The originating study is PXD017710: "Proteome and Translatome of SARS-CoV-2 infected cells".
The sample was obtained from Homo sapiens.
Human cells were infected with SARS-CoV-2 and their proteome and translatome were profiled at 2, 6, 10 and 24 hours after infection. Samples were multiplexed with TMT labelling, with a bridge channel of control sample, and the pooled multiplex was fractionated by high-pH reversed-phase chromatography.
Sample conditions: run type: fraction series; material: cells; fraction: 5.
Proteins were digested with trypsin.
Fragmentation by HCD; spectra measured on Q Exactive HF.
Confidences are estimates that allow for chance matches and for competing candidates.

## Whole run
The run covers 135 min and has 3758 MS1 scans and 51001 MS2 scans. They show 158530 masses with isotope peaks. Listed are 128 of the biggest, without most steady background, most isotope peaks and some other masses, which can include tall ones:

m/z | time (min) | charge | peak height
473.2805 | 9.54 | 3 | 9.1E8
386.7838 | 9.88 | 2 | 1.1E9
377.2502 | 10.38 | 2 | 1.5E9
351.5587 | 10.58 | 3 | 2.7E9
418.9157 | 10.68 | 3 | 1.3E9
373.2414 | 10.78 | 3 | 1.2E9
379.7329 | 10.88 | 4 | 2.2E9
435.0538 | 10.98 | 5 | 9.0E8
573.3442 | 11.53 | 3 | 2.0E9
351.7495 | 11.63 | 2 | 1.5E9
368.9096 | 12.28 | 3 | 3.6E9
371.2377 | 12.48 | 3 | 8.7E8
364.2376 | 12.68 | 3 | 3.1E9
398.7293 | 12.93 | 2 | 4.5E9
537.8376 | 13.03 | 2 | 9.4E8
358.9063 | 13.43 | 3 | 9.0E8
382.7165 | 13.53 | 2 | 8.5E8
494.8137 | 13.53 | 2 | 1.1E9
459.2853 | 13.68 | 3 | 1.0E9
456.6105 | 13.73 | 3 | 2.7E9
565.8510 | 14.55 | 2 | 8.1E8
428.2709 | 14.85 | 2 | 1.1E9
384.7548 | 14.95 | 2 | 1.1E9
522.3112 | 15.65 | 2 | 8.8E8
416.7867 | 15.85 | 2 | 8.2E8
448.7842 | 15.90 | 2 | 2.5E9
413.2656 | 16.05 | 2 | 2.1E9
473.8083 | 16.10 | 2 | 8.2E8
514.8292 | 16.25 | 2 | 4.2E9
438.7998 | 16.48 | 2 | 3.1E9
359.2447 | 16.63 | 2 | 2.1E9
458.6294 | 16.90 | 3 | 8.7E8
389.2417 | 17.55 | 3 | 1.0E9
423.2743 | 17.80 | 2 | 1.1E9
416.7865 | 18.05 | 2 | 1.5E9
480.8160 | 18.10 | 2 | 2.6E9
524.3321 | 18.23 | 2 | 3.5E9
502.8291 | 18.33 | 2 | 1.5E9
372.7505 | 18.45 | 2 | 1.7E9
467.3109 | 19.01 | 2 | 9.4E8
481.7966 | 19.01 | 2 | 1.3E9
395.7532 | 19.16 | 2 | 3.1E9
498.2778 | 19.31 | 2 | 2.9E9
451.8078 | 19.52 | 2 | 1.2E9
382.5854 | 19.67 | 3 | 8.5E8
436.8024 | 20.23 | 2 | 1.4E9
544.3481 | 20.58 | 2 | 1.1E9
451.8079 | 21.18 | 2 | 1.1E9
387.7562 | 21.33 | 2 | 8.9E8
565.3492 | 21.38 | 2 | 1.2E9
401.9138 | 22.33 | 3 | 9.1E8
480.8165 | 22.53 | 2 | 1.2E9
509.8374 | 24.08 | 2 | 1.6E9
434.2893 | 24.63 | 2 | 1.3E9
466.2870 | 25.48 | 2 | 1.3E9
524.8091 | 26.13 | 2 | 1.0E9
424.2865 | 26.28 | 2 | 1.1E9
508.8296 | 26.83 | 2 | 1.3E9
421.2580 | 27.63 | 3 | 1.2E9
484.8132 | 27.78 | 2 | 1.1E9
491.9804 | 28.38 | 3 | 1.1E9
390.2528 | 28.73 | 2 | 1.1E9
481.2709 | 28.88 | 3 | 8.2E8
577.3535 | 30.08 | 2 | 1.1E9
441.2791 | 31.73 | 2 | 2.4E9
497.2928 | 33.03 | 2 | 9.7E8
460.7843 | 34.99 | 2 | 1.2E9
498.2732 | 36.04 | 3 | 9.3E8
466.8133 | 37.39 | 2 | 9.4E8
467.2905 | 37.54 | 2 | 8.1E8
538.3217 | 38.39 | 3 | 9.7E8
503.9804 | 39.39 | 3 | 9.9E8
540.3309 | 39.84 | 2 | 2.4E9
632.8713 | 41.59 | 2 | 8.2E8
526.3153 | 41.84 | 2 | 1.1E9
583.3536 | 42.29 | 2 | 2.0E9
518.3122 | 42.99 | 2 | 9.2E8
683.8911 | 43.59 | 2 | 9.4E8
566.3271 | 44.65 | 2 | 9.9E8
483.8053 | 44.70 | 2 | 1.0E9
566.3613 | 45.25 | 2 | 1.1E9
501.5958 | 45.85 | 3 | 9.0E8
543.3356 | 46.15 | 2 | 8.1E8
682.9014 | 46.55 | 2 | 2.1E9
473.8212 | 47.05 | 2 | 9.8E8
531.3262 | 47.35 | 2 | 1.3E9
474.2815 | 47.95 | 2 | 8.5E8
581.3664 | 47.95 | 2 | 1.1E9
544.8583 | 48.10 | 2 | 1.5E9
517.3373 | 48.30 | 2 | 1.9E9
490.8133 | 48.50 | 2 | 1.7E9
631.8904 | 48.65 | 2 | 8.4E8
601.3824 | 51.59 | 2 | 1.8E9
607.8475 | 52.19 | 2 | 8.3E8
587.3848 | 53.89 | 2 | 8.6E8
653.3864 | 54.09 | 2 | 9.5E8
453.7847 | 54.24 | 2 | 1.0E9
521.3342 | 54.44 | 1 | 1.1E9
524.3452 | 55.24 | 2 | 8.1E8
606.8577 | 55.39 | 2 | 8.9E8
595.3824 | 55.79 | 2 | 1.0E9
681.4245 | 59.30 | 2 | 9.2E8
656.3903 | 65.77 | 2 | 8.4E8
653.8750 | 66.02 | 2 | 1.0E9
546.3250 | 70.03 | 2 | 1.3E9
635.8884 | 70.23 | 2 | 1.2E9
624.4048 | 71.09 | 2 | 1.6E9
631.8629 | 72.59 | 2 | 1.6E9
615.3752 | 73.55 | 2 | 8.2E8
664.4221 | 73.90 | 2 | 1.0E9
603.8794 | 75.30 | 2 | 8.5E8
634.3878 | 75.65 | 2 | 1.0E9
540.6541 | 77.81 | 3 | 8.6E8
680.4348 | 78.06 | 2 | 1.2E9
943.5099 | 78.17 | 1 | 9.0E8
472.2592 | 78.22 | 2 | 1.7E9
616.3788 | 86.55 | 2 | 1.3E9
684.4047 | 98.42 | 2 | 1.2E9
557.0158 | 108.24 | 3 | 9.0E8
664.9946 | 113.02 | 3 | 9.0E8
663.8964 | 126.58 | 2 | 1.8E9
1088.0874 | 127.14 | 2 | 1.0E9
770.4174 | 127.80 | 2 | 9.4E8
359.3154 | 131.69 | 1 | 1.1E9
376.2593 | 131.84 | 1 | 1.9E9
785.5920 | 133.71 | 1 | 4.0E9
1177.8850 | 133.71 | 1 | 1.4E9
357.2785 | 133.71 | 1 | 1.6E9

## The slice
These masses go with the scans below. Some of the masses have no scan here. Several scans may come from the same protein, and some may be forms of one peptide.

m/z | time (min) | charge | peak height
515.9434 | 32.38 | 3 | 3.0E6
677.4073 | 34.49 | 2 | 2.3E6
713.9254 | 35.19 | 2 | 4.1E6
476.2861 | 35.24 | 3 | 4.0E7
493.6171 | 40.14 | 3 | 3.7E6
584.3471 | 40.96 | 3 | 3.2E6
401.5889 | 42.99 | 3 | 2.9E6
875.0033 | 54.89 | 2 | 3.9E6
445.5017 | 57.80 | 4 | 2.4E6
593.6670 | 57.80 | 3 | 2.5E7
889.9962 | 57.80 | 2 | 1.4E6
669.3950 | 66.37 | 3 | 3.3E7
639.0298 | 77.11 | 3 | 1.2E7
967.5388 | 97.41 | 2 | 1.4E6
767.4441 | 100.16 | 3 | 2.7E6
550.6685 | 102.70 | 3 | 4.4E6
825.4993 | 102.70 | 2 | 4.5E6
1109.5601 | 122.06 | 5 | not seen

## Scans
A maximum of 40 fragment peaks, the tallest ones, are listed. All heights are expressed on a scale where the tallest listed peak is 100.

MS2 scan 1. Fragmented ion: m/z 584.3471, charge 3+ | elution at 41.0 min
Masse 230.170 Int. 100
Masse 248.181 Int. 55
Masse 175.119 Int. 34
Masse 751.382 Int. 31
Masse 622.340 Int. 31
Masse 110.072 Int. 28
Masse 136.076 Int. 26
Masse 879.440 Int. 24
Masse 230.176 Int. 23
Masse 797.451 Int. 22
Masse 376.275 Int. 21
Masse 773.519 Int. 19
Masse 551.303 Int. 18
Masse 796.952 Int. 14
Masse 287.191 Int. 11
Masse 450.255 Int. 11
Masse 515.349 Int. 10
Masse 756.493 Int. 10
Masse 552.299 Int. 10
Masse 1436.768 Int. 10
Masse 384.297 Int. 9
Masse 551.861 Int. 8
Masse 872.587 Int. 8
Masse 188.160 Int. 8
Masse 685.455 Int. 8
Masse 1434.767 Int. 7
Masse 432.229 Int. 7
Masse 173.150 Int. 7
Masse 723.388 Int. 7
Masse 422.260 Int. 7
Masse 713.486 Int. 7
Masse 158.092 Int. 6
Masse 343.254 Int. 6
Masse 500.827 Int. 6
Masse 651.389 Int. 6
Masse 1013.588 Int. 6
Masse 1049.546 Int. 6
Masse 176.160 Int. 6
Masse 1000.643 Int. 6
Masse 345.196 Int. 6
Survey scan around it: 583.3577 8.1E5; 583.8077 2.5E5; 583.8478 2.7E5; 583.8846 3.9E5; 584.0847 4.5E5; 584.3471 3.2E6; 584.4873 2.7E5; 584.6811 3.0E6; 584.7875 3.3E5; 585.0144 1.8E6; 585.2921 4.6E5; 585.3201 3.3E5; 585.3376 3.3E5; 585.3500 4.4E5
Ranking:
1. (tmt)-GYTAEQVAAVK(tmt)R, probability 0.99
Annotation:
Masse 230.170 Int. 100 = whole tag
Masse 248.181 Int. 55 = n/a
Masse 175.119 Int. 34 = y1
Masse 751.382 Int. 31 = b5
Masse 622.340 Int. 31 = b4
Masse 110.072 Int. 28 = n/a
Masse 136.076 Int. 26 = imm Y
Masse 879.440 Int. 24 = b6
Masse 230.176 Int. 23 = n/a
Masse 797.451 Int. 22 = n/a
Masse 376.275 Int. 21 = n/a
Masse 773.519 Int. 19 = y5
Masse 551.303 Int. 18 = b3
Masse 796.952 Int. 14 = n/a
Masse 287.191 Int. 11 = b1
Masse 450.255 Int. 11 = b2
Masse 515.349 Int. 10 = y2-NH3
Masse 756.493 Int. 10 = y5-NH3
Masse 552.299 Int. 10 = n/a
Masse 1436.768 Int. 10 = n/a
Masse 384.297 Int. 9 = n/a
Masse 551.861 Int. 8 = n/a
Masse 872.587 Int. 8 = y6
Masse 188.160 Int. 8 = n/a
Masse 685.455 Int. 8 = y4-NH3
Masse 1434.767 Int. 7 = n/a
Masse 432.229 Int. 7 = n/a
Masse 173.150 Int. 7 = n/a
Masse 723.388 Int. 7 = a5
Masse 422.260 Int. 7 = a2
Masse 713.486 Int. 7 = n/a
Masse 158.092 Int. 6 = y1-NH3
Masse 343.254 Int. 6 = n/a
Masse 500.827 Int. 6 = y7^2+
Masse 651.389 Int. 6 = y10^2+
Masse 1013.588 Int. 6 = n/a
Masse 1049.546 Int. 6 = b8
Masse 176.160 Int. 6 = n/a
Masse 1000.643 Int. 6 = y7
Masse 345.196 Int. 6 = n/a

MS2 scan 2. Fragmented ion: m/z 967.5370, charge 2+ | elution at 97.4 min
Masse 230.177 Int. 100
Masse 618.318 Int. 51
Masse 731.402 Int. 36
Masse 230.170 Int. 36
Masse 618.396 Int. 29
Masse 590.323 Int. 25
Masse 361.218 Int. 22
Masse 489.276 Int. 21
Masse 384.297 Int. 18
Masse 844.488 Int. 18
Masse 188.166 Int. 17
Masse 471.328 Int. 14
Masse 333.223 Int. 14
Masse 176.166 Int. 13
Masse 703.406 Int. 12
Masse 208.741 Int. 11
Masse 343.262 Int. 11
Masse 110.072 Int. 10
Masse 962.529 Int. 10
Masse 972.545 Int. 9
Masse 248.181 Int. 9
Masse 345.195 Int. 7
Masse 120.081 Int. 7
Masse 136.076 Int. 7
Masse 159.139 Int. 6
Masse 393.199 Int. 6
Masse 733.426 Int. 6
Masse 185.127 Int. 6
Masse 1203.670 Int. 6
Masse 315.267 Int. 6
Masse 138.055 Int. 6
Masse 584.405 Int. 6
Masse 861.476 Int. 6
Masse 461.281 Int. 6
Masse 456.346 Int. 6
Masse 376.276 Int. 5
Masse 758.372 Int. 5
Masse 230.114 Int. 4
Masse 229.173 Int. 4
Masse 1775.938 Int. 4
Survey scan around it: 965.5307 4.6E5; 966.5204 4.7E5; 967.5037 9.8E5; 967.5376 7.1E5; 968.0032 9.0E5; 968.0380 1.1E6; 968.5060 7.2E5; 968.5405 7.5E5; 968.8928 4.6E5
Ranking: no peptide assigned

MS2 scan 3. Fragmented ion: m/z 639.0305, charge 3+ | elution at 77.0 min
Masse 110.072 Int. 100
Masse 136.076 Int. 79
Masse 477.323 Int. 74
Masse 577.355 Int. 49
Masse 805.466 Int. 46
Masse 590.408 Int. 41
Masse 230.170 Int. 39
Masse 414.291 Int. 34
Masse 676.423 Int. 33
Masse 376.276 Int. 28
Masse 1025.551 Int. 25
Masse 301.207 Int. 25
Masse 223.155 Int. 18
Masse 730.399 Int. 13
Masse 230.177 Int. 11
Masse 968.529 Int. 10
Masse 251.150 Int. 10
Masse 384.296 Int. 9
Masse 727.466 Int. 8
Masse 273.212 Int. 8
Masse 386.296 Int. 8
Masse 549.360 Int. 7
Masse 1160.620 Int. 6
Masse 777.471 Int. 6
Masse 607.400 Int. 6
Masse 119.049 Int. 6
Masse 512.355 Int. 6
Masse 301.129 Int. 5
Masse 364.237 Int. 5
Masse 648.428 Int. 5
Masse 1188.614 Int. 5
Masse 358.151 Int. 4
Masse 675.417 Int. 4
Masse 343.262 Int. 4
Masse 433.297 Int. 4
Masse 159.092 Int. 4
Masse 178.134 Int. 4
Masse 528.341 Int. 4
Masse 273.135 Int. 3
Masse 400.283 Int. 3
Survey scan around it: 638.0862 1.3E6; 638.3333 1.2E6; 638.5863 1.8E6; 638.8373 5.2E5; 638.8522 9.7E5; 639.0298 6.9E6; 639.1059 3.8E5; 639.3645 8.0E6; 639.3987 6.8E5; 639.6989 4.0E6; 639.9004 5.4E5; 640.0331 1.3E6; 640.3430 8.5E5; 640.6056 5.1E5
Ranking:
1. (tmt)-AIYVEYGYHITK(tmt), probability 0.99
Annotation:
Masse 110.072 Int. 100 = imm H
Masse 136.076 Int. 79 = imm Y
Masse 477.323 Int. 74 = y2
Masse 577.355 Int. 49 = b3
Masse 805.466 Int. 46 = b5
Masse 590.408 Int. 41 = y3
Masse 230.170 Int. 39 = whole tag
Masse 414.291 Int. 34 = b2
Masse 676.423 Int. 33 = b4
Masse 376.276 Int. 28 = y1
Masse 1025.551 Int. 25 = b7
Masse 301.207 Int. 25 = b1
Masse 223.155 Int. 18 = internal HI-CO
Masse 730.399 Int. 13 = n/a
Masse 230.177 Int. 11 = n/a
Masse 968.529 Int. 10 = b6
Masse 251.150 Int. 10 = internal HI
Masse 384.296 Int. 9 = n/a
Masse 727.466 Int. 8 = y4
Masse 273.212 Int. 8 = a1
Masse 386.296 Int. 8 = a2
Masse 549.360 Int. 7 = a3
Masse 1160.620 Int. 6 = a8
Masse 777.471 Int. 6 = a5
Masse 607.400 Int. 6 = n/a
Masse 119.049 Int. 6 = n/a
Masse 512.355 Int. 6 = n/a
Masse 301.129 Int. 5 = internal YH
Masse 364.237 Int. 5 = y4^2+
Masse 648.428 Int. 5 = a4
Masse 1188.614 Int. 5 = b8
Masse 358.151 Int. 4 = internal GYH
Masse 675.417 Int. 4 = n/a
Masse 343.262 Int. 4 = n/a
Masse 433.297 Int. 4 = n/a
Masse 159.092 Int. 4 = n/a
Masse 178.134 Int. 4 = n/a
Masse 528.341 Int. 4 = n/a
Masse 273.135 Int. 3 = internal YH-CO
Masse 400.283 Int. 3 = n/a

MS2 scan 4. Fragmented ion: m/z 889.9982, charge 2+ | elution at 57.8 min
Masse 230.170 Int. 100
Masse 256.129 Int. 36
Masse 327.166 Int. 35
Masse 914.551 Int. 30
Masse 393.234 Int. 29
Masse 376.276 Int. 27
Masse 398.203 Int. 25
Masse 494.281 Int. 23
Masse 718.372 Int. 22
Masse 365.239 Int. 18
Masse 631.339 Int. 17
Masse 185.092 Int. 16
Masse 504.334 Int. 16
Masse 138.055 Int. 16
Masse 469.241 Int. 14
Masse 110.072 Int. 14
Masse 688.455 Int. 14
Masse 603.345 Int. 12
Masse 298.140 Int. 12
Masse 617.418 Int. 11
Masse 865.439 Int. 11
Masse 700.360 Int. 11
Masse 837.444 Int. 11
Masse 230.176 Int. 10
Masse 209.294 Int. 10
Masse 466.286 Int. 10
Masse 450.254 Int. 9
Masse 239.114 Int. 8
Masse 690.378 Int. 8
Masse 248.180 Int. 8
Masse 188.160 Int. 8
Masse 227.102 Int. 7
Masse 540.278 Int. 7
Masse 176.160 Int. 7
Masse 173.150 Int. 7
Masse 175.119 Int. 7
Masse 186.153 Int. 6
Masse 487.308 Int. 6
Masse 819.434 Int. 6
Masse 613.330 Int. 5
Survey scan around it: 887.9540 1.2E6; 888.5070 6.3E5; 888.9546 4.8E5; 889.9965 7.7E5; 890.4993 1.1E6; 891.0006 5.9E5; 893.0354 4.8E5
Ranking:
1. (tmt)-YTHSFPEALQK(tmt), probability 0.99
Annotation:
Masse 230.170 Int. 100 = whole tag
Masse 256.129 Int. 36 = n/a
Masse 327.166 Int. 35 = n/a
Masse 914.551 Int. 30 = y6
Masse 393.234 Int. 29 = b1
Masse 376.276 Int. 27 = y1
Masse 398.203 Int. 25 = n/a
Masse 494.281 Int. 23 = b2
Masse 718.372 Int. 22 = b4
Masse 365.239 Int. 18 = a1
Masse 631.339 Int. 17 = b3
Masse 185.092 Int. 16 = n/a
Masse 504.334 Int. 16 = y2
Masse 138.055 Int. 16 = n/a
Masse 469.241 Int. 14 = n/a
Masse 110.072 Int. 14 = imm H
Masse 688.455 Int. 14 = y4
Masse 603.345 Int. 12 = a3
Masse 298.140 Int. 12 = internal PEA
Masse 617.418 Int. 11 = y3
Masse 865.439 Int. 11 = b5
Masse 700.360 Int. 11 = b4-H2O
Masse 837.444 Int. 11 = a5
Masse 230.176 Int. 10 = n/a
Masse 209.294 Int. 10 = n/a
Masse 466.286 Int. 10 = a2
Masse 450.254 Int. 9 = n/a
Masse 239.114 Int. 8 = internal TH
Masse 690.378 Int. 8 = a4
Masse 248.180 Int. 8 = n/a
Masse 188.160 Int. 8 = n/a
Masse 227.102 Int. 7 = internal PE
Masse 540.278 Int. 7 = n/a
Masse 176.160 Int. 7 = n/a
Masse 173.150 Int. 7 = n/a
Masse 175.119 Int. 7 = n/a
Masse 186.153 Int. 6 = n/a
Masse 487.308 Int. 6 = y2-NH3
Masse 819.434 Int. 6 = n/a
Masse 613.330 Int. 5 = b3-H2O

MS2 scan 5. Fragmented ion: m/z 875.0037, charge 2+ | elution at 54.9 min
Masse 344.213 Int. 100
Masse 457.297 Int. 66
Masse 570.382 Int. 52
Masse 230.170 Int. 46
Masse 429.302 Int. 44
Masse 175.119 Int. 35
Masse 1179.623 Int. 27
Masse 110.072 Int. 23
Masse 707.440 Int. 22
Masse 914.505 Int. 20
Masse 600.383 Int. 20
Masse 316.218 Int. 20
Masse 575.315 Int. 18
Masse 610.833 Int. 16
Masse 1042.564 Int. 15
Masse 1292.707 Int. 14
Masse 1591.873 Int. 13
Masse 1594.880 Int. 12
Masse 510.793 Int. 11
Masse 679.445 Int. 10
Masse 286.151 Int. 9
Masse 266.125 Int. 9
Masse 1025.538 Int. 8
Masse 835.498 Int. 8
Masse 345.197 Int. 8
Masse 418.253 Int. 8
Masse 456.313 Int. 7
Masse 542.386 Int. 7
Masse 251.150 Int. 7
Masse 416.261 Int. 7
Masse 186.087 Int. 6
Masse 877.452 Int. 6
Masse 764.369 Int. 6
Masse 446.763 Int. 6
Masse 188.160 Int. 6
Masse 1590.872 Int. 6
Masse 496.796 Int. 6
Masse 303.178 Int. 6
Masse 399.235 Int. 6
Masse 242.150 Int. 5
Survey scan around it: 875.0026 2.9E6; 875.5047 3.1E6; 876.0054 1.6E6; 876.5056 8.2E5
Ranking:
1. (tmt)-NILHQGQEAILQR, probability 0.99
Annotation:
Masse 344.213 Int. 100 = b1
Masse 457.297 Int. 66 = b2
Masse 570.382 Int. 52 = b3
Masse 230.170 Int. 46 = whole tag
Masse 429.302 Int. 44 = a2
Masse 175.119 Int. 35 = y1
Masse 1179.623 Int. 27 = y10
Masse 110.072 Int. 23 = imm H
Masse 707.440 Int. 22 = b4
Masse 914.505 Int. 20 = y8
Masse 600.383 Int. 20 = y5
Masse 316.218 Int. 20 = a1
Masse 575.315 Int. 18 = b8^2+
Masse 610.833 Int. 16 = b9^2+
Masse 1042.564 Int. 15 = y9
Masse 1292.707 Int. 14 = y11
Masse 1591.873 Int. 13 = n/a
Masse 1594.880 Int. 12 = n/a
Masse 510.793 Int. 11 = b7^2+
Masse 679.445 Int. 10 = a4
Masse 286.151 Int. 9 = y2-NH3
Masse 266.125 Int. 9 = internal HQ
Masse 1025.538 Int. 8 = y9-NH3
Masse 835.498 Int. 8 = b5
Masse 345.197 Int. 8 = n/a
Masse 418.253 Int. 8 = n/a
Masse 456.313 Int. 7 = n/a
Masse 542.386 Int. 7 = a3
Masse 251.150 Int. 7 = internal LH
Masse 416.261 Int. 7 = y3
Masse 186.087 Int. 6 = internal QG
Masse 877.452 Int. 6 = n/a
Masse 764.369 Int. 6 = n/a
Masse 446.763 Int. 6 = b6^2+
Masse 188.160 Int. 6 = n/a
Masse 1590.872 Int. 6 = n/a
Masse 496.796 Int. 6 = n/a
Masse 303.178 Int. 6 = y2
Masse 399.235 Int. 6 = y3-NH3
Masse 242.150 Int. 5 = internal LQ

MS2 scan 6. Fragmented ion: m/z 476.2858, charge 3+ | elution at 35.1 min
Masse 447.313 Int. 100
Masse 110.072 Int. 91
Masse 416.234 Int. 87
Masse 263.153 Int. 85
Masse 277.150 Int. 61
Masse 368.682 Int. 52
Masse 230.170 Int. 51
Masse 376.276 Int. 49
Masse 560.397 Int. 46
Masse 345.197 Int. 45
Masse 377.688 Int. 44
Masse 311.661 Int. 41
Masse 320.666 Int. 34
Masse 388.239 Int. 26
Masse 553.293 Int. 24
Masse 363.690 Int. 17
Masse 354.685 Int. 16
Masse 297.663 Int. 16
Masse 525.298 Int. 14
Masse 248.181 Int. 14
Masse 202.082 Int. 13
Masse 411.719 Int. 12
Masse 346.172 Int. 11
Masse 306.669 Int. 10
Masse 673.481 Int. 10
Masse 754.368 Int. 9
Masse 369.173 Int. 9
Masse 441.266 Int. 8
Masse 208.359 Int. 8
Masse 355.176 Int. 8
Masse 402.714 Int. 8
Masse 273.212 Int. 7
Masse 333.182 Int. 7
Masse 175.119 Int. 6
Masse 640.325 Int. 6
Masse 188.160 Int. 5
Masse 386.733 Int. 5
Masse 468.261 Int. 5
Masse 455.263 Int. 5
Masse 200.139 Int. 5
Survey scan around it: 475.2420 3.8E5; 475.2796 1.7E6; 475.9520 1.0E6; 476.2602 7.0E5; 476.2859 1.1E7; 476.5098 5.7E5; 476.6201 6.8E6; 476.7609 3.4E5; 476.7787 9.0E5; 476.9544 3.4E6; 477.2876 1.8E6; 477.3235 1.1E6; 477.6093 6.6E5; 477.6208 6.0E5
Ranking:
1. (tmt)-DAHSNLLAK(tmt), probability 0.99
Annotation:
Masse 447.313 Int. 100 = y2
Masse 110.072 Int. 91 = imm H
Masse 416.234 Int. 87 = b2
Masse 263.153 Int. 85 = n/a
Masse 277.150 Int. 61 = b3^2+
Masse 368.682 Int. 52 = b5-H2O^2+
Masse 230.170 Int. 51 = whole tag
Masse 376.276 Int. 49 = y1
Masse 560.397 Int. 46 = y3
Masse 345.197 Int. 45 = b1
Masse 377.688 Int. 44 = b5^2+
Masse 311.661 Int. 41 = b4-H2O^2+
Masse 320.666 Int. 34 = b4^2+
Masse 388.239 Int. 26 = a2
Masse 553.293 Int. 24 = b3
Masse 363.690 Int. 17 = n/a
Masse 354.685 Int. 16 = n/a
Masse 297.663 Int. 16 = n/a
Masse 525.298 Int. 14 = a3
Masse 248.181 Int. 14 = n/a
Masse 202.082 Int. 13 = internal SN
Masse 411.719 Int. 12 = n/a
Masse 346.172 Int. 11 = n/a
Masse 306.669 Int. 10 = n/a
Masse 673.481 Int. 10 = y4
Masse 754.368 Int. 9 = b5
Masse 369.173 Int. 9 = b5-NH3^2+
Masse 441.266 Int. 8 = n/a
Masse 208.359 Int. 8 = n/a
Masse 355.176 Int. 8 = n/a
Masse 402.714 Int. 8 = n/a
Masse 273.212 Int. 7 = n/a
Masse 333.182 Int. 7 = n/a
Masse 175.119 Int. 6 = n/a
Masse 640.325 Int. 6 = b4
Masse 188.160 Int. 5 = n/a
Masse 386.733 Int. 5 = n/a
Masse 468.261 Int. 5 = n/a
Masse 455.263 Int. 5 = n/a
Masse 200.139 Int. 5 = n/a

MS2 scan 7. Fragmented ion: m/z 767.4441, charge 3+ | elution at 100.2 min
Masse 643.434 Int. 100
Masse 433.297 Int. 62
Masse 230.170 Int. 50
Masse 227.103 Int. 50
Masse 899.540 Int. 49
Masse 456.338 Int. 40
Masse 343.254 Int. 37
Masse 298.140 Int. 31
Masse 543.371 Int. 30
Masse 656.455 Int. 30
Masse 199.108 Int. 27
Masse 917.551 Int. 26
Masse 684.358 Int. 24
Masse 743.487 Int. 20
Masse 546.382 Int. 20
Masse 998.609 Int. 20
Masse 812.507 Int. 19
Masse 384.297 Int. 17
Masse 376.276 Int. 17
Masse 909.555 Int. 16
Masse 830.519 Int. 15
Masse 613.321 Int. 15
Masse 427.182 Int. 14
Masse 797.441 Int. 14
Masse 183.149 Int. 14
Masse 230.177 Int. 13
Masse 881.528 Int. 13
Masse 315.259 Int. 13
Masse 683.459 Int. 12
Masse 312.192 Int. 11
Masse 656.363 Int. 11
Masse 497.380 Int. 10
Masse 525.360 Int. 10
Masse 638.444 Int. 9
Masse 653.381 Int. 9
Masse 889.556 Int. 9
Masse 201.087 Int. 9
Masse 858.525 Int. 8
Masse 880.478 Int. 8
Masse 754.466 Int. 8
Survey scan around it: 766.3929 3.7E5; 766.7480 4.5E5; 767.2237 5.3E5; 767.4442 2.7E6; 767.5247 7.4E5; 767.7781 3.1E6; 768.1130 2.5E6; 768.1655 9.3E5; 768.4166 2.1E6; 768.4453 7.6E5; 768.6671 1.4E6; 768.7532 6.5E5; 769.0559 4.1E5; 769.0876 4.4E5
Ranking:
1. (tmt)-IISLSSSVPEAESQPIGK(tmt), probability 0.99
Annotation:
Masse 643.434 Int. 100 = y4
Masse 433.297 Int. 62 = y2
Masse 230.170 Int. 50 = whole tag
Masse 227.103 Int. 50 = internal PE
Masse 899.540 Int. 49 = b7-H2O
Masse 456.338 Int. 40 = b2
Masse 343.254 Int. 37 = b1
Masse 298.140 Int. 31 = internal PEA
Masse 543.371 Int. 30 = b3
Masse 656.455 Int. 30 = b4
Masse 199.108 Int. 27 = internal PE-CO
Masse 917.551 Int. 26 = b7
Masse 684.358 Int. 24 = n/a
Masse 743.487 Int. 20 = b5
Masse 546.382 Int. 20 = y3
Masse 998.609 Int. 20 = b8-H2O
Masse 812.507 Int. 19 = b6-H2O
Masse 384.297 Int. 17 = n/a
Masse 376.276 Int. 17 = y1
Masse 909.555 Int. 16 = n/a
Masse 830.519 Int. 15 = b6
Masse 613.321 Int. 15 = n/a
Masse 427.182 Int. 14 = internal PEAE
Masse 797.441 Int. 14 = n/a
Masse 183.149 Int. 14 = n/a
Masse 230.177 Int. 13 = n/a
Masse 881.528 Int. 13 = n/a
Masse 315.259 Int. 13 = a1
Masse 683.459 Int. 12 = n/a
Masse 312.192 Int. 11 = n/a
Masse 656.363 Int. 11 = n/a
Masse 497.380 Int. 10 = n/a
Masse 525.360 Int. 10 = b3-H2O
Masse 638.444 Int. 9 = b4-H2O
Masse 653.381 Int. 9 = n/a
Masse 889.556 Int. 9 = a7
Masse 201.087 Int. 9 = internal EA
Masse 858.525 Int. 8 = y6
Masse 880.478 Int. 8 = n/a
Masse 754.466 Int. 8 = y5-NH3

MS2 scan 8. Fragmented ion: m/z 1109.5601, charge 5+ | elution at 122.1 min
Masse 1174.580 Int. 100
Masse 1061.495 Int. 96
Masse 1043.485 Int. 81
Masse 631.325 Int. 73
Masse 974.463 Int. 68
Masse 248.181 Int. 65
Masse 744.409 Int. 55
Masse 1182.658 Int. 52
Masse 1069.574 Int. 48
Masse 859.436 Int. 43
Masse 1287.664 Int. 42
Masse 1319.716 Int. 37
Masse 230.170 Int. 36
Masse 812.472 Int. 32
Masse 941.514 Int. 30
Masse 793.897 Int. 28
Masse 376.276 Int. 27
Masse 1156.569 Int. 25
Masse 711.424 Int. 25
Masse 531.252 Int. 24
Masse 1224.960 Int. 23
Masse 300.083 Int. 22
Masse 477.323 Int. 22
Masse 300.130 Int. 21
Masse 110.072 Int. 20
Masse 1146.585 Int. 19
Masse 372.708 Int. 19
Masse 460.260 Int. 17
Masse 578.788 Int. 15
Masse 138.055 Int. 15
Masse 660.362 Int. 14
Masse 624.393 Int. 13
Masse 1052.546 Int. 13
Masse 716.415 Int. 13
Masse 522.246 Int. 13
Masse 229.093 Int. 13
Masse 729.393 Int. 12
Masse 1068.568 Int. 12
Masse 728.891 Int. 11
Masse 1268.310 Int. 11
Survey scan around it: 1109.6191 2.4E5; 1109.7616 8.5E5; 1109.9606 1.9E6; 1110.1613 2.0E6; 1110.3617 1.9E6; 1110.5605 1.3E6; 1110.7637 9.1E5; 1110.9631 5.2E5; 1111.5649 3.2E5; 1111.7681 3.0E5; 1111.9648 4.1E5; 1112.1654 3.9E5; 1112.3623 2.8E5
Ranking: unidentified

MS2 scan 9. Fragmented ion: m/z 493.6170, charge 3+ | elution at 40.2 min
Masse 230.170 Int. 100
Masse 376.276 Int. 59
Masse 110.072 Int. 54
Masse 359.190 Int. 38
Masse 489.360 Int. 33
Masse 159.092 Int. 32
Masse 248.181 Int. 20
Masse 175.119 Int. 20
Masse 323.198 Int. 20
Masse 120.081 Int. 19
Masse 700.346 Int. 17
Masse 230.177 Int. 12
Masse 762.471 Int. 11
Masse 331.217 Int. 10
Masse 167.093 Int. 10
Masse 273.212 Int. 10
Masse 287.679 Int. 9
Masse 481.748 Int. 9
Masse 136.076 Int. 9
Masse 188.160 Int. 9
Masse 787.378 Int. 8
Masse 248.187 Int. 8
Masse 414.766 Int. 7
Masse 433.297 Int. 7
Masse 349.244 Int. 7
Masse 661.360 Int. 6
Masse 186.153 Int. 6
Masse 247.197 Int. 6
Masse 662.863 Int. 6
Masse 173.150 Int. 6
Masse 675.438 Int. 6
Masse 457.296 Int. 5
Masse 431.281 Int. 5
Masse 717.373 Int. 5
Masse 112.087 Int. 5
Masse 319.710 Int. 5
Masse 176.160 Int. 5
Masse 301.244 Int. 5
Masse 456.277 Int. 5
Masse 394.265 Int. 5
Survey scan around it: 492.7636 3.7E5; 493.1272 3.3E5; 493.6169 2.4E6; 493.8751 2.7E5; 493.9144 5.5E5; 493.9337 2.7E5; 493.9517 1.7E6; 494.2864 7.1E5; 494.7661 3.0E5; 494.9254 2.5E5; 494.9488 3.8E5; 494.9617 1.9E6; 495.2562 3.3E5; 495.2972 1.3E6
Ranking:
1. (tmt)-SREDSWLK(tmt), probability 0.99
Annotation:
Masse 230.170 Int. 100 = whole tag
Masse 376.276 Int. 59 = y1
Masse 110.072 Int. 54 = n/a
Masse 359.190 Int. 38 = b4^2+
Masse 489.360 Int. 33 = y2
Masse 159.092 Int. 32 = imm W
Masse 248.181 Int. 20 = n/a
Masse 175.119 Int. 20 = n/a
Masse 323.198 Int. 20 = n/a
Masse 120.081 Int. 19 = n/a
Masse 700.346 Int. 17 = b4-NH3
Masse 230.177 Int. 12 = n/a
Masse 762.471 Int. 11 = y4
Masse 331.217 Int. 10 = n/a
Masse 167.093 Int. 10 = n/a
Masse 273.212 Int. 10 = n/a
Masse 287.679 Int. 9 = n/a
Masse 481.748 Int. 9 = n/a
Masse 136.076 Int. 9 = n/a
Masse 188.160 Int. 9 = n/a
Masse 787.378 Int. 8 = b5-NH3
Masse 248.187 Int. 8 = n/a
Masse 414.766 Int. 7 = n/a
Masse 433.297 Int. 7 = n/a
Masse 349.244 Int. 7 = n/a
Masse 661.360 Int. 6 = n/a
Masse 186.153 Int. 6 = n/a
Masse 247.197 Int. 6 = n/a
Masse 662.863 Int. 6 = n/a
Masse 173.150 Int. 6 = n/a
Masse 675.438 Int. 6 = y3
Masse 457.296 Int. 5 = n/a
Masse 431.281 Int. 5 = n/a
Masse 717.373 Int. 5 = b4
Masse 112.087 Int. 5 = imm R-NH3
Masse 319.710 Int. 5 = n/a
Masse 176.160 Int. 5 = n/a
Masse 301.244 Int. 5 = n/a
Masse 456.277 Int. 5 = b2-NH3
Masse 394.265 Int. 5 = n/a

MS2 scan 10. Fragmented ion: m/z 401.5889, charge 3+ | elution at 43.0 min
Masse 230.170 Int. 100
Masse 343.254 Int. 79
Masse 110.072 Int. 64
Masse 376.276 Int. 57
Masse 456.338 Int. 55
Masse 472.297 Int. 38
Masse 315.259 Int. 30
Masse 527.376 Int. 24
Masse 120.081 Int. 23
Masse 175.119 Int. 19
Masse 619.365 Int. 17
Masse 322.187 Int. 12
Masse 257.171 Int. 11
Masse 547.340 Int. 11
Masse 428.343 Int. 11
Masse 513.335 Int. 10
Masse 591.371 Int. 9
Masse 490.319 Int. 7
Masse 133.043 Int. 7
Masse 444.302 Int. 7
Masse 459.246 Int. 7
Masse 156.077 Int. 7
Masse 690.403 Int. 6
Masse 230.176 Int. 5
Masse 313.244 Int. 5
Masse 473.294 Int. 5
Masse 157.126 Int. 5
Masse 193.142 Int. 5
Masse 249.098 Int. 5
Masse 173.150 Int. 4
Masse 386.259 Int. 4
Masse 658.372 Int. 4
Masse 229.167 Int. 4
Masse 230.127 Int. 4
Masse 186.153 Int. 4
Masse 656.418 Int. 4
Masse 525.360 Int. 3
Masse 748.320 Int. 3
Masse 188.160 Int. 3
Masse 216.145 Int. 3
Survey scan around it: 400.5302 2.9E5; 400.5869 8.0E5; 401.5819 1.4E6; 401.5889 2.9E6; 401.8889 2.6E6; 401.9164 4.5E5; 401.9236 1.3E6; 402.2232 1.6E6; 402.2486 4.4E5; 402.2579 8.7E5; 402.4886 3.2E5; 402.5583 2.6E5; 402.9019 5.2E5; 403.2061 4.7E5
Ranking:
1. (tmt)-LIAEGNK(tmt), probability 0.99
Annotation:
Masse 230.170 Int. 100 = whole tag
Masse 343.254 Int. 79 = b1
Masse 110.072 Int. 64 = n/a
Masse 376.276 Int. 57 = y1
Masse 456.338 Int. 55 = b2
Masse 472.297 Int. 38 = n/a
Masse 315.259 Int. 30 = a1
Masse 527.376 Int. 24 = b3
Masse 120.081 Int. 23 = n/a
Masse 175.119 Int. 19 = n/a
Masse 619.365 Int. 17 = n/a
Masse 322.187 Int. 12 = n/a
Masse 257.171 Int. 11 = n/a
Masse 547.340 Int. 11 = y3
Masse 428.343 Int. 11 = a2
Masse 513.335 Int. 10 = n/a
Masse 591.371 Int. 9 = n/a
Masse 490.319 Int. 7 = y2
Masse 133.043 Int. 7 = n/a
Masse 444.302 Int. 7 = n/a
Masse 459.246 Int. 7 = n/a
Masse 156.077 Int. 7 = n/a
Masse 690.403 Int. 6 = n/a
Masse 230.176 Int. 5 = n/a
Masse 313.244 Int. 5 = n/a
Masse 473.294 Int. 5 = y2-NH3
Masse 157.126 Int. 5 = n/a
Masse 193.142 Int. 5 = n/a
Masse 249.098 Int. 5 = n/a
Masse 173.150 Int. 4 = n/a
Masse 386.259 Int. 4 = n/a
Masse 658.372 Int. 4 = y4-H2O
Masse 229.167 Int. 4 = n/a
Masse 230.127 Int. 4 = n/a
Masse 186.153 Int. 4 = n/a
Masse 656.418 Int. 4 = b4
Masse 525.360 Int. 3 = n/a
Masse 748.320 Int. 3 = n/a
Masse 188.160 Int. 3 = n/a
Masse 216.145 Int. 3 = n/a

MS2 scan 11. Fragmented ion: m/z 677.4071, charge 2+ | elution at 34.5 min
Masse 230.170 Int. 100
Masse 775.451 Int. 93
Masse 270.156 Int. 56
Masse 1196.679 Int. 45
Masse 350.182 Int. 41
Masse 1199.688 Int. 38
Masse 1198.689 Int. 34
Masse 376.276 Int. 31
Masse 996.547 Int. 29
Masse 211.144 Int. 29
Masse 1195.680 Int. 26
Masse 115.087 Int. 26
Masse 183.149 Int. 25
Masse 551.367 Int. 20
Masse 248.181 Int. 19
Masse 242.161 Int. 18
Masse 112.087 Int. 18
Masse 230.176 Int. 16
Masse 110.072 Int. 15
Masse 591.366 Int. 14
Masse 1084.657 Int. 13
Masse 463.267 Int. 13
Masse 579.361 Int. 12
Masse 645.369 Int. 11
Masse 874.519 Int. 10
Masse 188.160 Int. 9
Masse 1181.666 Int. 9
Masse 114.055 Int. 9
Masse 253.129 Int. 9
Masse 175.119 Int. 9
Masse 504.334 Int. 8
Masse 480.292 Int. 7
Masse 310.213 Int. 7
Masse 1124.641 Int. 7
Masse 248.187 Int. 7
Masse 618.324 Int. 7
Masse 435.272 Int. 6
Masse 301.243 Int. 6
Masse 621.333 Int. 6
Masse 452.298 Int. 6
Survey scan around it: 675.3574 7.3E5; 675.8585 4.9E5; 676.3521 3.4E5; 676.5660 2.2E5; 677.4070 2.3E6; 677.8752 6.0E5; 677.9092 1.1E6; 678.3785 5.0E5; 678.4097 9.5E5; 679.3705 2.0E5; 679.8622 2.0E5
Ranking:
1. (ac)-ARPLVPSSQK(tmt), probability 0.99
Annotation:
Masse 230.170 Int. 100 = whole tag
Masse 775.451 Int. 93 = y5
Masse 270.156 Int. 56 = b2
Masse 1196.679 Int. 45 = n/a
Masse 350.182 Int. 41 = b3-NH3
Masse 1199.688 Int. 38 = n/a
Masse 1198.689 Int. 34 = n/a
Masse 376.276 Int. 31 = y1
Masse 996.547 Int. 29 = n/a
Masse 211.144 Int. 29 = n/a
Masse 1195.680 Int. 26 = n/a
Masse 115.087 Int. 26 = n/a
Masse 183.149 Int. 25 = n/a
Masse 551.367 Int. 20 = a5
Masse 248.181 Int. 19 = n/a
Masse 242.161 Int. 18 = a2
Masse 112.087 Int. 18 = imm R-NH3
Masse 230.176 Int. 16 = n/a
Masse 110.072 Int. 15 = n/a
Masse 591.366 Int. 14 = y3
Masse 1084.657 Int. 13 = y8
Masse 463.267 Int. 13 = b4-NH3
Masse 579.361 Int. 12 = b5
Masse 645.369 Int. 11 = n/a
Masse 874.519 Int. 10 = y6
Masse 188.160 Int. 9 = n/a
Masse 1181.666 Int. 9 = n/a
Masse 114.055 Int. 9 = b1
Masse 253.129 Int. 9 = b2-NH3
Masse 175.119 Int. 9 = n/a
Masse 504.334 Int. 8 = y2
Masse 480.292 Int. 7 = b4
Masse 310.213 Int. 7 = internal PLV
Masse 1124.641 Int. 7 = n/a
Masse 248.187 Int. 7 = n/a
Masse 618.324 Int. 7 = n/a
Masse 435.272 Int. 6 = n/a
Masse 301.243 Int. 6 = n/a
Masse 621.333 Int. 6 = n/a
Masse 452.298 Int. 6 = a4

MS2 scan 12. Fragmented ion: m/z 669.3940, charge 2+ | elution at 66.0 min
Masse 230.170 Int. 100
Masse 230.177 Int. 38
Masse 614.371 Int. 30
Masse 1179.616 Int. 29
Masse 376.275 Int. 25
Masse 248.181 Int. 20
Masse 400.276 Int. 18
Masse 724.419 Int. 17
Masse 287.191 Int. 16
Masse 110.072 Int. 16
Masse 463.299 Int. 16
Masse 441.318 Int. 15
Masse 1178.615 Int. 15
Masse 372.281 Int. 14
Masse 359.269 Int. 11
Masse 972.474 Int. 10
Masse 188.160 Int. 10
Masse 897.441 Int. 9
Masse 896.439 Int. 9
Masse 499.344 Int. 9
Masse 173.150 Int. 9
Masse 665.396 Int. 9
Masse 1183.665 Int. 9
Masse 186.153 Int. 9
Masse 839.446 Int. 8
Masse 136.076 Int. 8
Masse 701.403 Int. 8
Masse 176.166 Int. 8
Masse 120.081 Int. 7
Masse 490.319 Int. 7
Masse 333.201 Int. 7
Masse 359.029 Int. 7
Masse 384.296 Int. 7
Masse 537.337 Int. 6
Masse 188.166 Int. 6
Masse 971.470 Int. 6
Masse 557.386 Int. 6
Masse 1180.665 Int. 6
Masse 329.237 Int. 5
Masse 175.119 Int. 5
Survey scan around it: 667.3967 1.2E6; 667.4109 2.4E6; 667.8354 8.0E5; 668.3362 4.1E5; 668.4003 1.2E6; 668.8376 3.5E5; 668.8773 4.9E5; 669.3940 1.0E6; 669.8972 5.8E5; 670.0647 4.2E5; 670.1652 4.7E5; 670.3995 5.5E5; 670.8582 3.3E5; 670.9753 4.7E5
Ranking:
1. (tmt)-GLVDSFNK(tmt), probability 0.99
Annotation:
Masse 230.170 Int. 100 = whole tag
Masse 230.177 Int. 38 = n/a
Masse 614.371 Int. 30 = b4
Masse 1179.616 Int. 29 = n/a
Masse 376.275 Int. 25 = y1
Masse 248.181 Int. 20 = n/a
Masse 400.276 Int. 18 = b2
Masse 724.419 Int. 17 = y4
Masse 287.191 Int. 16 = b1
Masse 110.072 Int. 16 = n/a
Masse 463.299 Int. 16 = n/a
Masse 441.318 Int. 15 = n/a
Masse 1178.615 Int. 15 = n/a
Masse 372.281 Int. 14 = a2
Masse 359.269 Int. 11 = n/a
Masse 972.474 Int. 10 = n/a
Masse 188.160 Int. 10 = n/a
Masse 897.441 Int. 9 = n/a
Masse 896.439 Int. 9 = n/a
Masse 499.344 Int. 9 = b3
Masse 173.150 Int. 9 = n/a
Masse 665.396 Int. 9 = n/a
Masse 1183.665 Int. 9 = n/a
Masse 186.153 Int. 9 = n/a
Masse 839.446 Int. 8 = y5
Masse 136.076 Int. 8 = n/a
Masse 701.403 Int. 8 = b5
Masse 176.166 Int. 8 = n/a
Masse 120.081 Int. 7 = imm F
Masse 490.319 Int. 7 = y2
Masse 333.201 Int. 7 = n/a
Masse 359.029 Int. 7 = n/a
Masse 384.296 Int. 7 = n/a
Masse 537.337 Int. 6 = n/a
Masse 188.166 Int. 6 = n/a
Masse 971.470 Int. 6 = n/a
Masse 557.386 Int. 6 = n/a
Masse 1180.665 Int. 6 = n/a
Masse 329.237 Int. 5 = n/a
Masse 175.119 Int. 5 = n/a

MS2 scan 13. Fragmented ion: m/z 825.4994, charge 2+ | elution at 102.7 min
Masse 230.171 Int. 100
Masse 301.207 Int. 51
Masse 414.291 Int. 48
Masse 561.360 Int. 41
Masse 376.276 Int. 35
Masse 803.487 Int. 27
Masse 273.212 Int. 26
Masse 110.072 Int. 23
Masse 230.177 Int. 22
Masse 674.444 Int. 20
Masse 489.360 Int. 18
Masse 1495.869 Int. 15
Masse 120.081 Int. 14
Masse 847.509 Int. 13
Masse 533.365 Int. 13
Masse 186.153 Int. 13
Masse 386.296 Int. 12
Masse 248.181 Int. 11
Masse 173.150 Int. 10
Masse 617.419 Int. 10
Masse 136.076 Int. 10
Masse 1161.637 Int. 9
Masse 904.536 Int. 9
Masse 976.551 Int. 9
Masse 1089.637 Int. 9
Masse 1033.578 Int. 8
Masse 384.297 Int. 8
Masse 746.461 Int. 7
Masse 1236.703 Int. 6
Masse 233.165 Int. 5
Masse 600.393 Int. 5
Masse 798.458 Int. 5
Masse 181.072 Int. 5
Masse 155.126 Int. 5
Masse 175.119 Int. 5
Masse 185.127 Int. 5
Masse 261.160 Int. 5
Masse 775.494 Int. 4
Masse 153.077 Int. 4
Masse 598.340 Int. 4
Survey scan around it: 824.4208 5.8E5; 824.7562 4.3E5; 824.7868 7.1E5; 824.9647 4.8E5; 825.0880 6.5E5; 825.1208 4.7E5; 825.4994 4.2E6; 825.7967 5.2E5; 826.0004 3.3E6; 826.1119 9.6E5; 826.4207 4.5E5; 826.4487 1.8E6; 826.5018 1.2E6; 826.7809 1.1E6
Ranking:
1. (tmt)-ALFLETEQLK(tmt), probability 0.99
Annotation:
Masse 230.171 Int. 100 = whole tag
Masse 301.207 Int. 51 = b1
Masse 414.291 Int. 48 = b2
Masse 561.360 Int. 41 = b3
Masse 376.276 Int. 35 = y1
Masse 803.487 Int. 27 = b5
Masse 273.212 Int. 26 = a1
Masse 110.072 Int. 23 = n/a
Masse 230.177 Int. 22 = n/a
Masse 674.444 Int. 20 = b4
Masse 489.360 Int. 18 = y2
Masse 1495.869 Int. 15 = n/a
Masse 120.081 Int. 14 = imm F
Masse 847.509 Int. 13 = y5
Masse 533.365 Int. 13 = a3
Masse 186.153 Int. 13 = n/a
Masse 386.296 Int. 12 = a2
Masse 248.181 Int. 11 = n/a
Masse 173.150 Int. 10 = n/a
Masse 617.419 Int. 10 = y3
Masse 136.076 Int. 10 = n/a
Masse 1161.637 Int. 9 = b8
Masse 904.536 Int. 9 = b6
Masse 976.551 Int. 9 = y6
Masse 1089.637 Int. 9 = y7
Masse 1033.578 Int. 8 = b7
Masse 384.297 Int. 8 = n/a
Masse 746.461 Int. 7 = y4
Masse 1236.703 Int. 6 = y8
Masse 233.165 Int. 5 = internal LF-CO
Masse 600.393 Int. 5 = y3-NH3
Masse 798.458 Int. 5 = n/a
Masse 181.072 Int. 5 = n/a
Masse 155.126 Int. 5 = n/a
Masse 175.119 Int. 5 = n/a
Masse 185.127 Int. 5 = n/a
Masse 261.160 Int. 5 = internal LF
Masse 775.494 Int. 4 = a5
Masse 153.077 Int. 4 = n/a
Masse 598.340 Int. 4 = n/a

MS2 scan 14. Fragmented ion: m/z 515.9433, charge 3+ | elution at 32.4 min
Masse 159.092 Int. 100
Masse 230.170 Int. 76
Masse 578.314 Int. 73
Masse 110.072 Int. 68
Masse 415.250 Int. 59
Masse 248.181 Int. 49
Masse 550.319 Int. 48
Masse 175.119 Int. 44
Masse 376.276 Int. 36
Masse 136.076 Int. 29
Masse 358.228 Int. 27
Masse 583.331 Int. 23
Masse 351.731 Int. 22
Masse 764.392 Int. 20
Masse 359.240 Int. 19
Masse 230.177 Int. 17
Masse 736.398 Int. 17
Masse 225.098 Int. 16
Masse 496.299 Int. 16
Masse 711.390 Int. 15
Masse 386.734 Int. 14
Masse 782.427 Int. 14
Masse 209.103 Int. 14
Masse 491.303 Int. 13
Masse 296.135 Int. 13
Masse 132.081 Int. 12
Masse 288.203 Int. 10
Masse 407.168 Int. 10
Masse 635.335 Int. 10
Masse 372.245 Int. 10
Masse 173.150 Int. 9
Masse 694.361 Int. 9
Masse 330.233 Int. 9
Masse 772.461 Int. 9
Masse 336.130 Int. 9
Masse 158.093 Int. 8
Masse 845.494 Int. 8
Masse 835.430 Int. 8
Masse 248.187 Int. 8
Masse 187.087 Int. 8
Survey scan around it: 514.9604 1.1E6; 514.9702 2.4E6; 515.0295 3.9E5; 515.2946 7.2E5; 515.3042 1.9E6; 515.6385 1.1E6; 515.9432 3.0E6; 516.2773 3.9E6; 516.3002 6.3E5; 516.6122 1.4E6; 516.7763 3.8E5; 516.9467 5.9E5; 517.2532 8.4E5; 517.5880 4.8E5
Ranking:
1. (tmt)-QGYWAQSHALR, probability 0.99
Annotation:
Masse 159.092 Int. 100 = imm W
Masse 230.170 Int. 76 = whole tag
Masse 578.314 Int. 73 = b3
Masse 110.072 Int. 68 = imm H
Masse 415.250 Int. 59 = b2
Masse 248.181 Int. 49 = n/a
Masse 550.319 Int. 48 = a3
Masse 175.119 Int. 44 = y1
Masse 376.276 Int. 36 = n/a
Masse 136.076 Int. 29 = imm Y
Masse 358.228 Int. 27 = b1
Masse 583.331 Int. 23 = y5
Masse 351.731 Int. 22 = n/a
Masse 764.392 Int. 20 = b4
Masse 359.240 Int. 19 = y3
Masse 230.177 Int. 17 = n/a
Masse 736.398 Int. 17 = a4
Masse 225.098 Int. 16 = internal SH
Masse 496.299 Int. 16 = y4
Masse 711.390 Int. 15 = y6
Masse 386.734 Int. 14 = n/a
Masse 782.427 Int. 14 = y7
Masse 209.103 Int. 14 = internal HA
Masse 491.303 Int. 13 = n/a
Masse 296.135 Int. 13 = internal SHA
Masse 132.081 Int. 12 = n/a
Masse 288.203 Int. 10 = y2
Masse 407.168 Int. 10 = n/a
Masse 635.335 Int. 10 = n/a
Masse 372.245 Int. 10 = n/a
Masse 173.150 Int. 9 = n/a
Masse 694.361 Int. 9 = y6-NH3
Masse 330.233 Int. 9 = a1
Masse 772.461 Int. 9 = n/a
Masse 336.130 Int. 9 = n/a
Masse 158.093 Int. 8 = y1-NH3
Masse 845.494 Int. 8 = n/a
Masse 835.430 Int. 8 = b5
Masse 248.187 Int. 8 = n/a
Masse 187.087 Int. 8 = n/a

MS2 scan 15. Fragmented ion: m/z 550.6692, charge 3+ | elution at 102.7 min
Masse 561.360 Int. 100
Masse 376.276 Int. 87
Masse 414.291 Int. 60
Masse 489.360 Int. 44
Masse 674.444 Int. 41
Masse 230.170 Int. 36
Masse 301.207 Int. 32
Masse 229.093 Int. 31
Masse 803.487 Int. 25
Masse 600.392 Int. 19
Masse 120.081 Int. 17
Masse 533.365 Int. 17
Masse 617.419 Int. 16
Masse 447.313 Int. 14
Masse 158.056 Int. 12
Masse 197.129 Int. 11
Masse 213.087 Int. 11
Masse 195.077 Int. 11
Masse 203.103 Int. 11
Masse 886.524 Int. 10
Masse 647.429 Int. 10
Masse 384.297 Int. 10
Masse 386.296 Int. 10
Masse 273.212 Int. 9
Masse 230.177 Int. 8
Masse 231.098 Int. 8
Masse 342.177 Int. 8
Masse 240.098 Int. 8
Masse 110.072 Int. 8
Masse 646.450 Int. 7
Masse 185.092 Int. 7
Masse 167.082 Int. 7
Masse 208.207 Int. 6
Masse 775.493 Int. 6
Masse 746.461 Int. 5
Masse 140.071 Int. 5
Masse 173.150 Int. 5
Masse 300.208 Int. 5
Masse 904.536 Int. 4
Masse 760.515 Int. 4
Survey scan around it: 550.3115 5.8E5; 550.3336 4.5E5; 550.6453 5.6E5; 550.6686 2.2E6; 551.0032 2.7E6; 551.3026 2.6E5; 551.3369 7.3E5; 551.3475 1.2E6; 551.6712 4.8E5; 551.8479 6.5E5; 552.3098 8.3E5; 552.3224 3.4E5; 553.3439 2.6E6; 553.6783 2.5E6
Same neutral mass as scan 13, in a different charge state and at about the same time. Recurring here: that scan's b3, b4, b5, b6, y1, y2, y3 and y4.
Ranking:
1. (tmt)-ALFLETEQLK(tmt), probability 0.99
Annotation:
Masse 561.360 Int. 100 = b3
Masse 376.276 Int. 87 = y1
Masse 414.291 Int. 60 = b2
Masse 489.360 Int. 44 = y2
Masse 674.444 Int. 41 = b4
Masse 230.170 Int. 36 = whole tag
Masse 301.207 Int. 32 = b1
Masse 229.093 Int. 31 = n/a
Masse 803.487 Int. 25 = b5
Masse 600.392 Int. 19 = y3-NH3
Masse 120.081 Int. 17 = imm F
Masse 533.365 Int. 17 = a3
Masse 617.419 Int. 16 = y3
Masse 447.313 Int. 14 = n/a
Masse 158.056 Int. 12 = n/a
Masse 197.129 Int. 11 = n/a
Masse 213.087 Int. 11 = internal ET-H2O
Masse 195.077 Int. 11 = n/a
Masse 203.103 Int. 11 = internal ET-CO
Masse 886.524 Int. 10 = b6-H2O
Masse 647.429 Int. 10 = n/a
Masse 384.297 Int. 10 = n/a
Masse 386.296 Int. 10 = a2
Masse 273.212 Int. 9 = a1
Masse 230.177 Int. 8 = n/a
Masse 231.098 Int. 8 = internal ET
Masse 342.177 Int. 8 = n/a
Masse 240.098 Int. 8 = n/a
Masse 110.072 Int. 8 = n/a
Masse 646.450 Int. 7 = a4
Masse 185.092 Int. 7 = n/a
Masse 167.082 Int. 7 = n/a
Masse 208.207 Int. 6 = n/a
Masse 775.493 Int. 6 = a5
Masse 746.461 Int. 5 = y4
Masse 140.071 Int. 5 = n/a
Masse 173.150 Int. 5 = n/a
Masse 300.208 Int. 5 = n/a
Masse 904.536 Int. 4 = b6
Masse 760.515 Int. 4 = n/a

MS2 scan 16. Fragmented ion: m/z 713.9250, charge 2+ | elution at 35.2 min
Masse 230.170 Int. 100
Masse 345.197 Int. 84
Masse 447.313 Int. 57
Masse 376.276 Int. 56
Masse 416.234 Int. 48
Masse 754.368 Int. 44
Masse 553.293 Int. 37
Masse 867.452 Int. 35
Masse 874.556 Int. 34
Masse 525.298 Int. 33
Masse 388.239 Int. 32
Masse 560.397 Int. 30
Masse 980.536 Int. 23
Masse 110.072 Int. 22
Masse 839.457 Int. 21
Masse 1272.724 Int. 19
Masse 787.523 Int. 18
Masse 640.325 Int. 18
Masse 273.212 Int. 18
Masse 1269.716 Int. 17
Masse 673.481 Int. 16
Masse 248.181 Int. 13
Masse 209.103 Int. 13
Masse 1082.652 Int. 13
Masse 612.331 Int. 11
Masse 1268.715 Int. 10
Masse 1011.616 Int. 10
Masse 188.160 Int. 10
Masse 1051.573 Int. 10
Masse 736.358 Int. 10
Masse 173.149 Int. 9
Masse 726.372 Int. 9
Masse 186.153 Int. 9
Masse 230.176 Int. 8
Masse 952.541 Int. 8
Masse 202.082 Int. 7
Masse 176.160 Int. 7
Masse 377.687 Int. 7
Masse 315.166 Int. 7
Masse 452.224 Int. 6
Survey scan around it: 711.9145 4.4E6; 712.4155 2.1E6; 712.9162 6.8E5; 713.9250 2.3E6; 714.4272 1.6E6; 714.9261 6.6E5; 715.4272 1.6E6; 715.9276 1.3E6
Same neutral mass as scan 6, in a different charge state and at about the same time. The peaks in common include that scan's b3, b4, b5, b5^2+, y1, y2, y3 and y4.
Ranking:
1. (tmt)-DAHSNLLAK(tmt), probability 0.99
Annotation:
Masse 230.170 Int. 100 = whole tag
Masse 345.197 Int. 84 = b1
Masse 447.313 Int. 57 = y2
Masse 376.276 Int. 56 = y1
Masse 416.234 Int. 48 = b2
Masse 754.368 Int. 44 = b5
Masse 553.293 Int. 37 = b3
Masse 867.452 Int. 35 = b6
Masse 874.556 Int. 34 = y6
Masse 525.298 Int. 33 = a3
Masse 388.239 Int. 32 = a2
Masse 560.397 Int. 30 = y3
Masse 980.536 Int. 23 = b7
Masse 110.072 Int. 22 = imm H
Masse 839.457 Int. 21 = a6
Masse 1272.724 Int. 19 = n/a
Masse 787.523 Int. 18 = y5
Masse 640.325 Int. 18 = b4
Masse 273.212 Int. 18 = n/a
Masse 1269.716 Int. 17 = n/a
Masse 673.481 Int. 16 = y4
Masse 248.181 Int. 13 = n/a
Masse 209.103 Int. 13 = internal AH
Masse 1082.652 Int. 13 = y8
Masse 612.331 Int. 11 = a4
Masse 1268.715 Int. 10 = n/a
Masse 1011.616 Int. 10 = y7
Masse 188.160 Int. 10 = n/a
Masse 1051.573 Int. 10 = b8
Masse 736.358 Int. 10 = b5-H2O
Masse 173.149 Int. 9 = n/a
Masse 726.372 Int. 9 = a5
Masse 186.153 Int. 9 = n/a
Masse 230.176 Int. 8 = n/a
Masse 952.541 Int. 8 = a7
Masse 202.082 Int. 7 = internal SN
Masse 176.160 Int. 7 = n/a
Masse 377.687 Int. 7 = b5^2+
Masse 315.166 Int. 7 = internal SNL
Masse 452.224 Int. 6 = internal HSNL

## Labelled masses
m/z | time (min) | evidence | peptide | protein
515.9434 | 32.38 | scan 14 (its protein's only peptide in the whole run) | (tmt)-QGYWAQSHALR | TBC1D24 (rests on one peptide)
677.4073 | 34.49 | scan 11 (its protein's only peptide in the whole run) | (ac)-ARPLVPSSQK(tmt) | CDC34 (rests on one peptide)
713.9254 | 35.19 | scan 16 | (tmt)-DAHSNLLAK(tmt) | NIPSNAP2
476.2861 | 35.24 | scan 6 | (tmt)-DAHSNLLAK(tmt) | NIPSNAP2
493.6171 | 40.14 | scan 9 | (tmt)-SREDSWLK(tmt) | NIPSNAP2
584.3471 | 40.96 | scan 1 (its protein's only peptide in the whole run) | (tmt)-GYTAEQVAAVK(tmt)R | DNAJB12 (rests on one peptide)
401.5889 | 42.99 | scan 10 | (tmt)-LIAEGNK(tmt) | PGM2
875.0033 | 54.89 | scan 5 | (tmt)-NILHQGQEAILQR | DCPS
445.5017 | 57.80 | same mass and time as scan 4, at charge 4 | (tmt)-YTHSFPEALQK(tmt) | NADK2
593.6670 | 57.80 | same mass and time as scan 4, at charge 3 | (tmt)-YTHSFPEALQK(tmt) | NADK2
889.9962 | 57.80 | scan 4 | (tmt)-YTHSFPEALQK(tmt) | NADK2
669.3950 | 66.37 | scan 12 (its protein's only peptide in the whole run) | (tmt)-GLVDSFNK(tmt) | CRELD1 (rests on one peptide)
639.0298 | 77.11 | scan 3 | (tmt)-AIYVEYGYHITK(tmt) | PGM2
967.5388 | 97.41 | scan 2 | unknown | -
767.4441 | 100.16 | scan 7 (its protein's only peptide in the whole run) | (tmt)-IISLSSSVPEAESQPIGK(tmt) | COBL (or a close relative) (rests on one peptide)
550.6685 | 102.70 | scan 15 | (tmt)-ALFLETEQLK(tmt) | ALCAM
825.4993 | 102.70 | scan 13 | (tmt)-ALFLETEQLK(tmt) | ALCAM
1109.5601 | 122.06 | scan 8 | unknown | -

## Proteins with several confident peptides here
- Scans 3 and 10: 2 peptides of Phosphopentomutase (PGM2, Q96G03). These scans cover residues 38-44 and 467-478 of its 612 residues.
- Scans 6, 9 and 16: 2 peptides of Protein NipSnap homolog 2 (NIPSNAP2, O75323). These scans cover residues 40-47 and 59-67 of its 286 residues.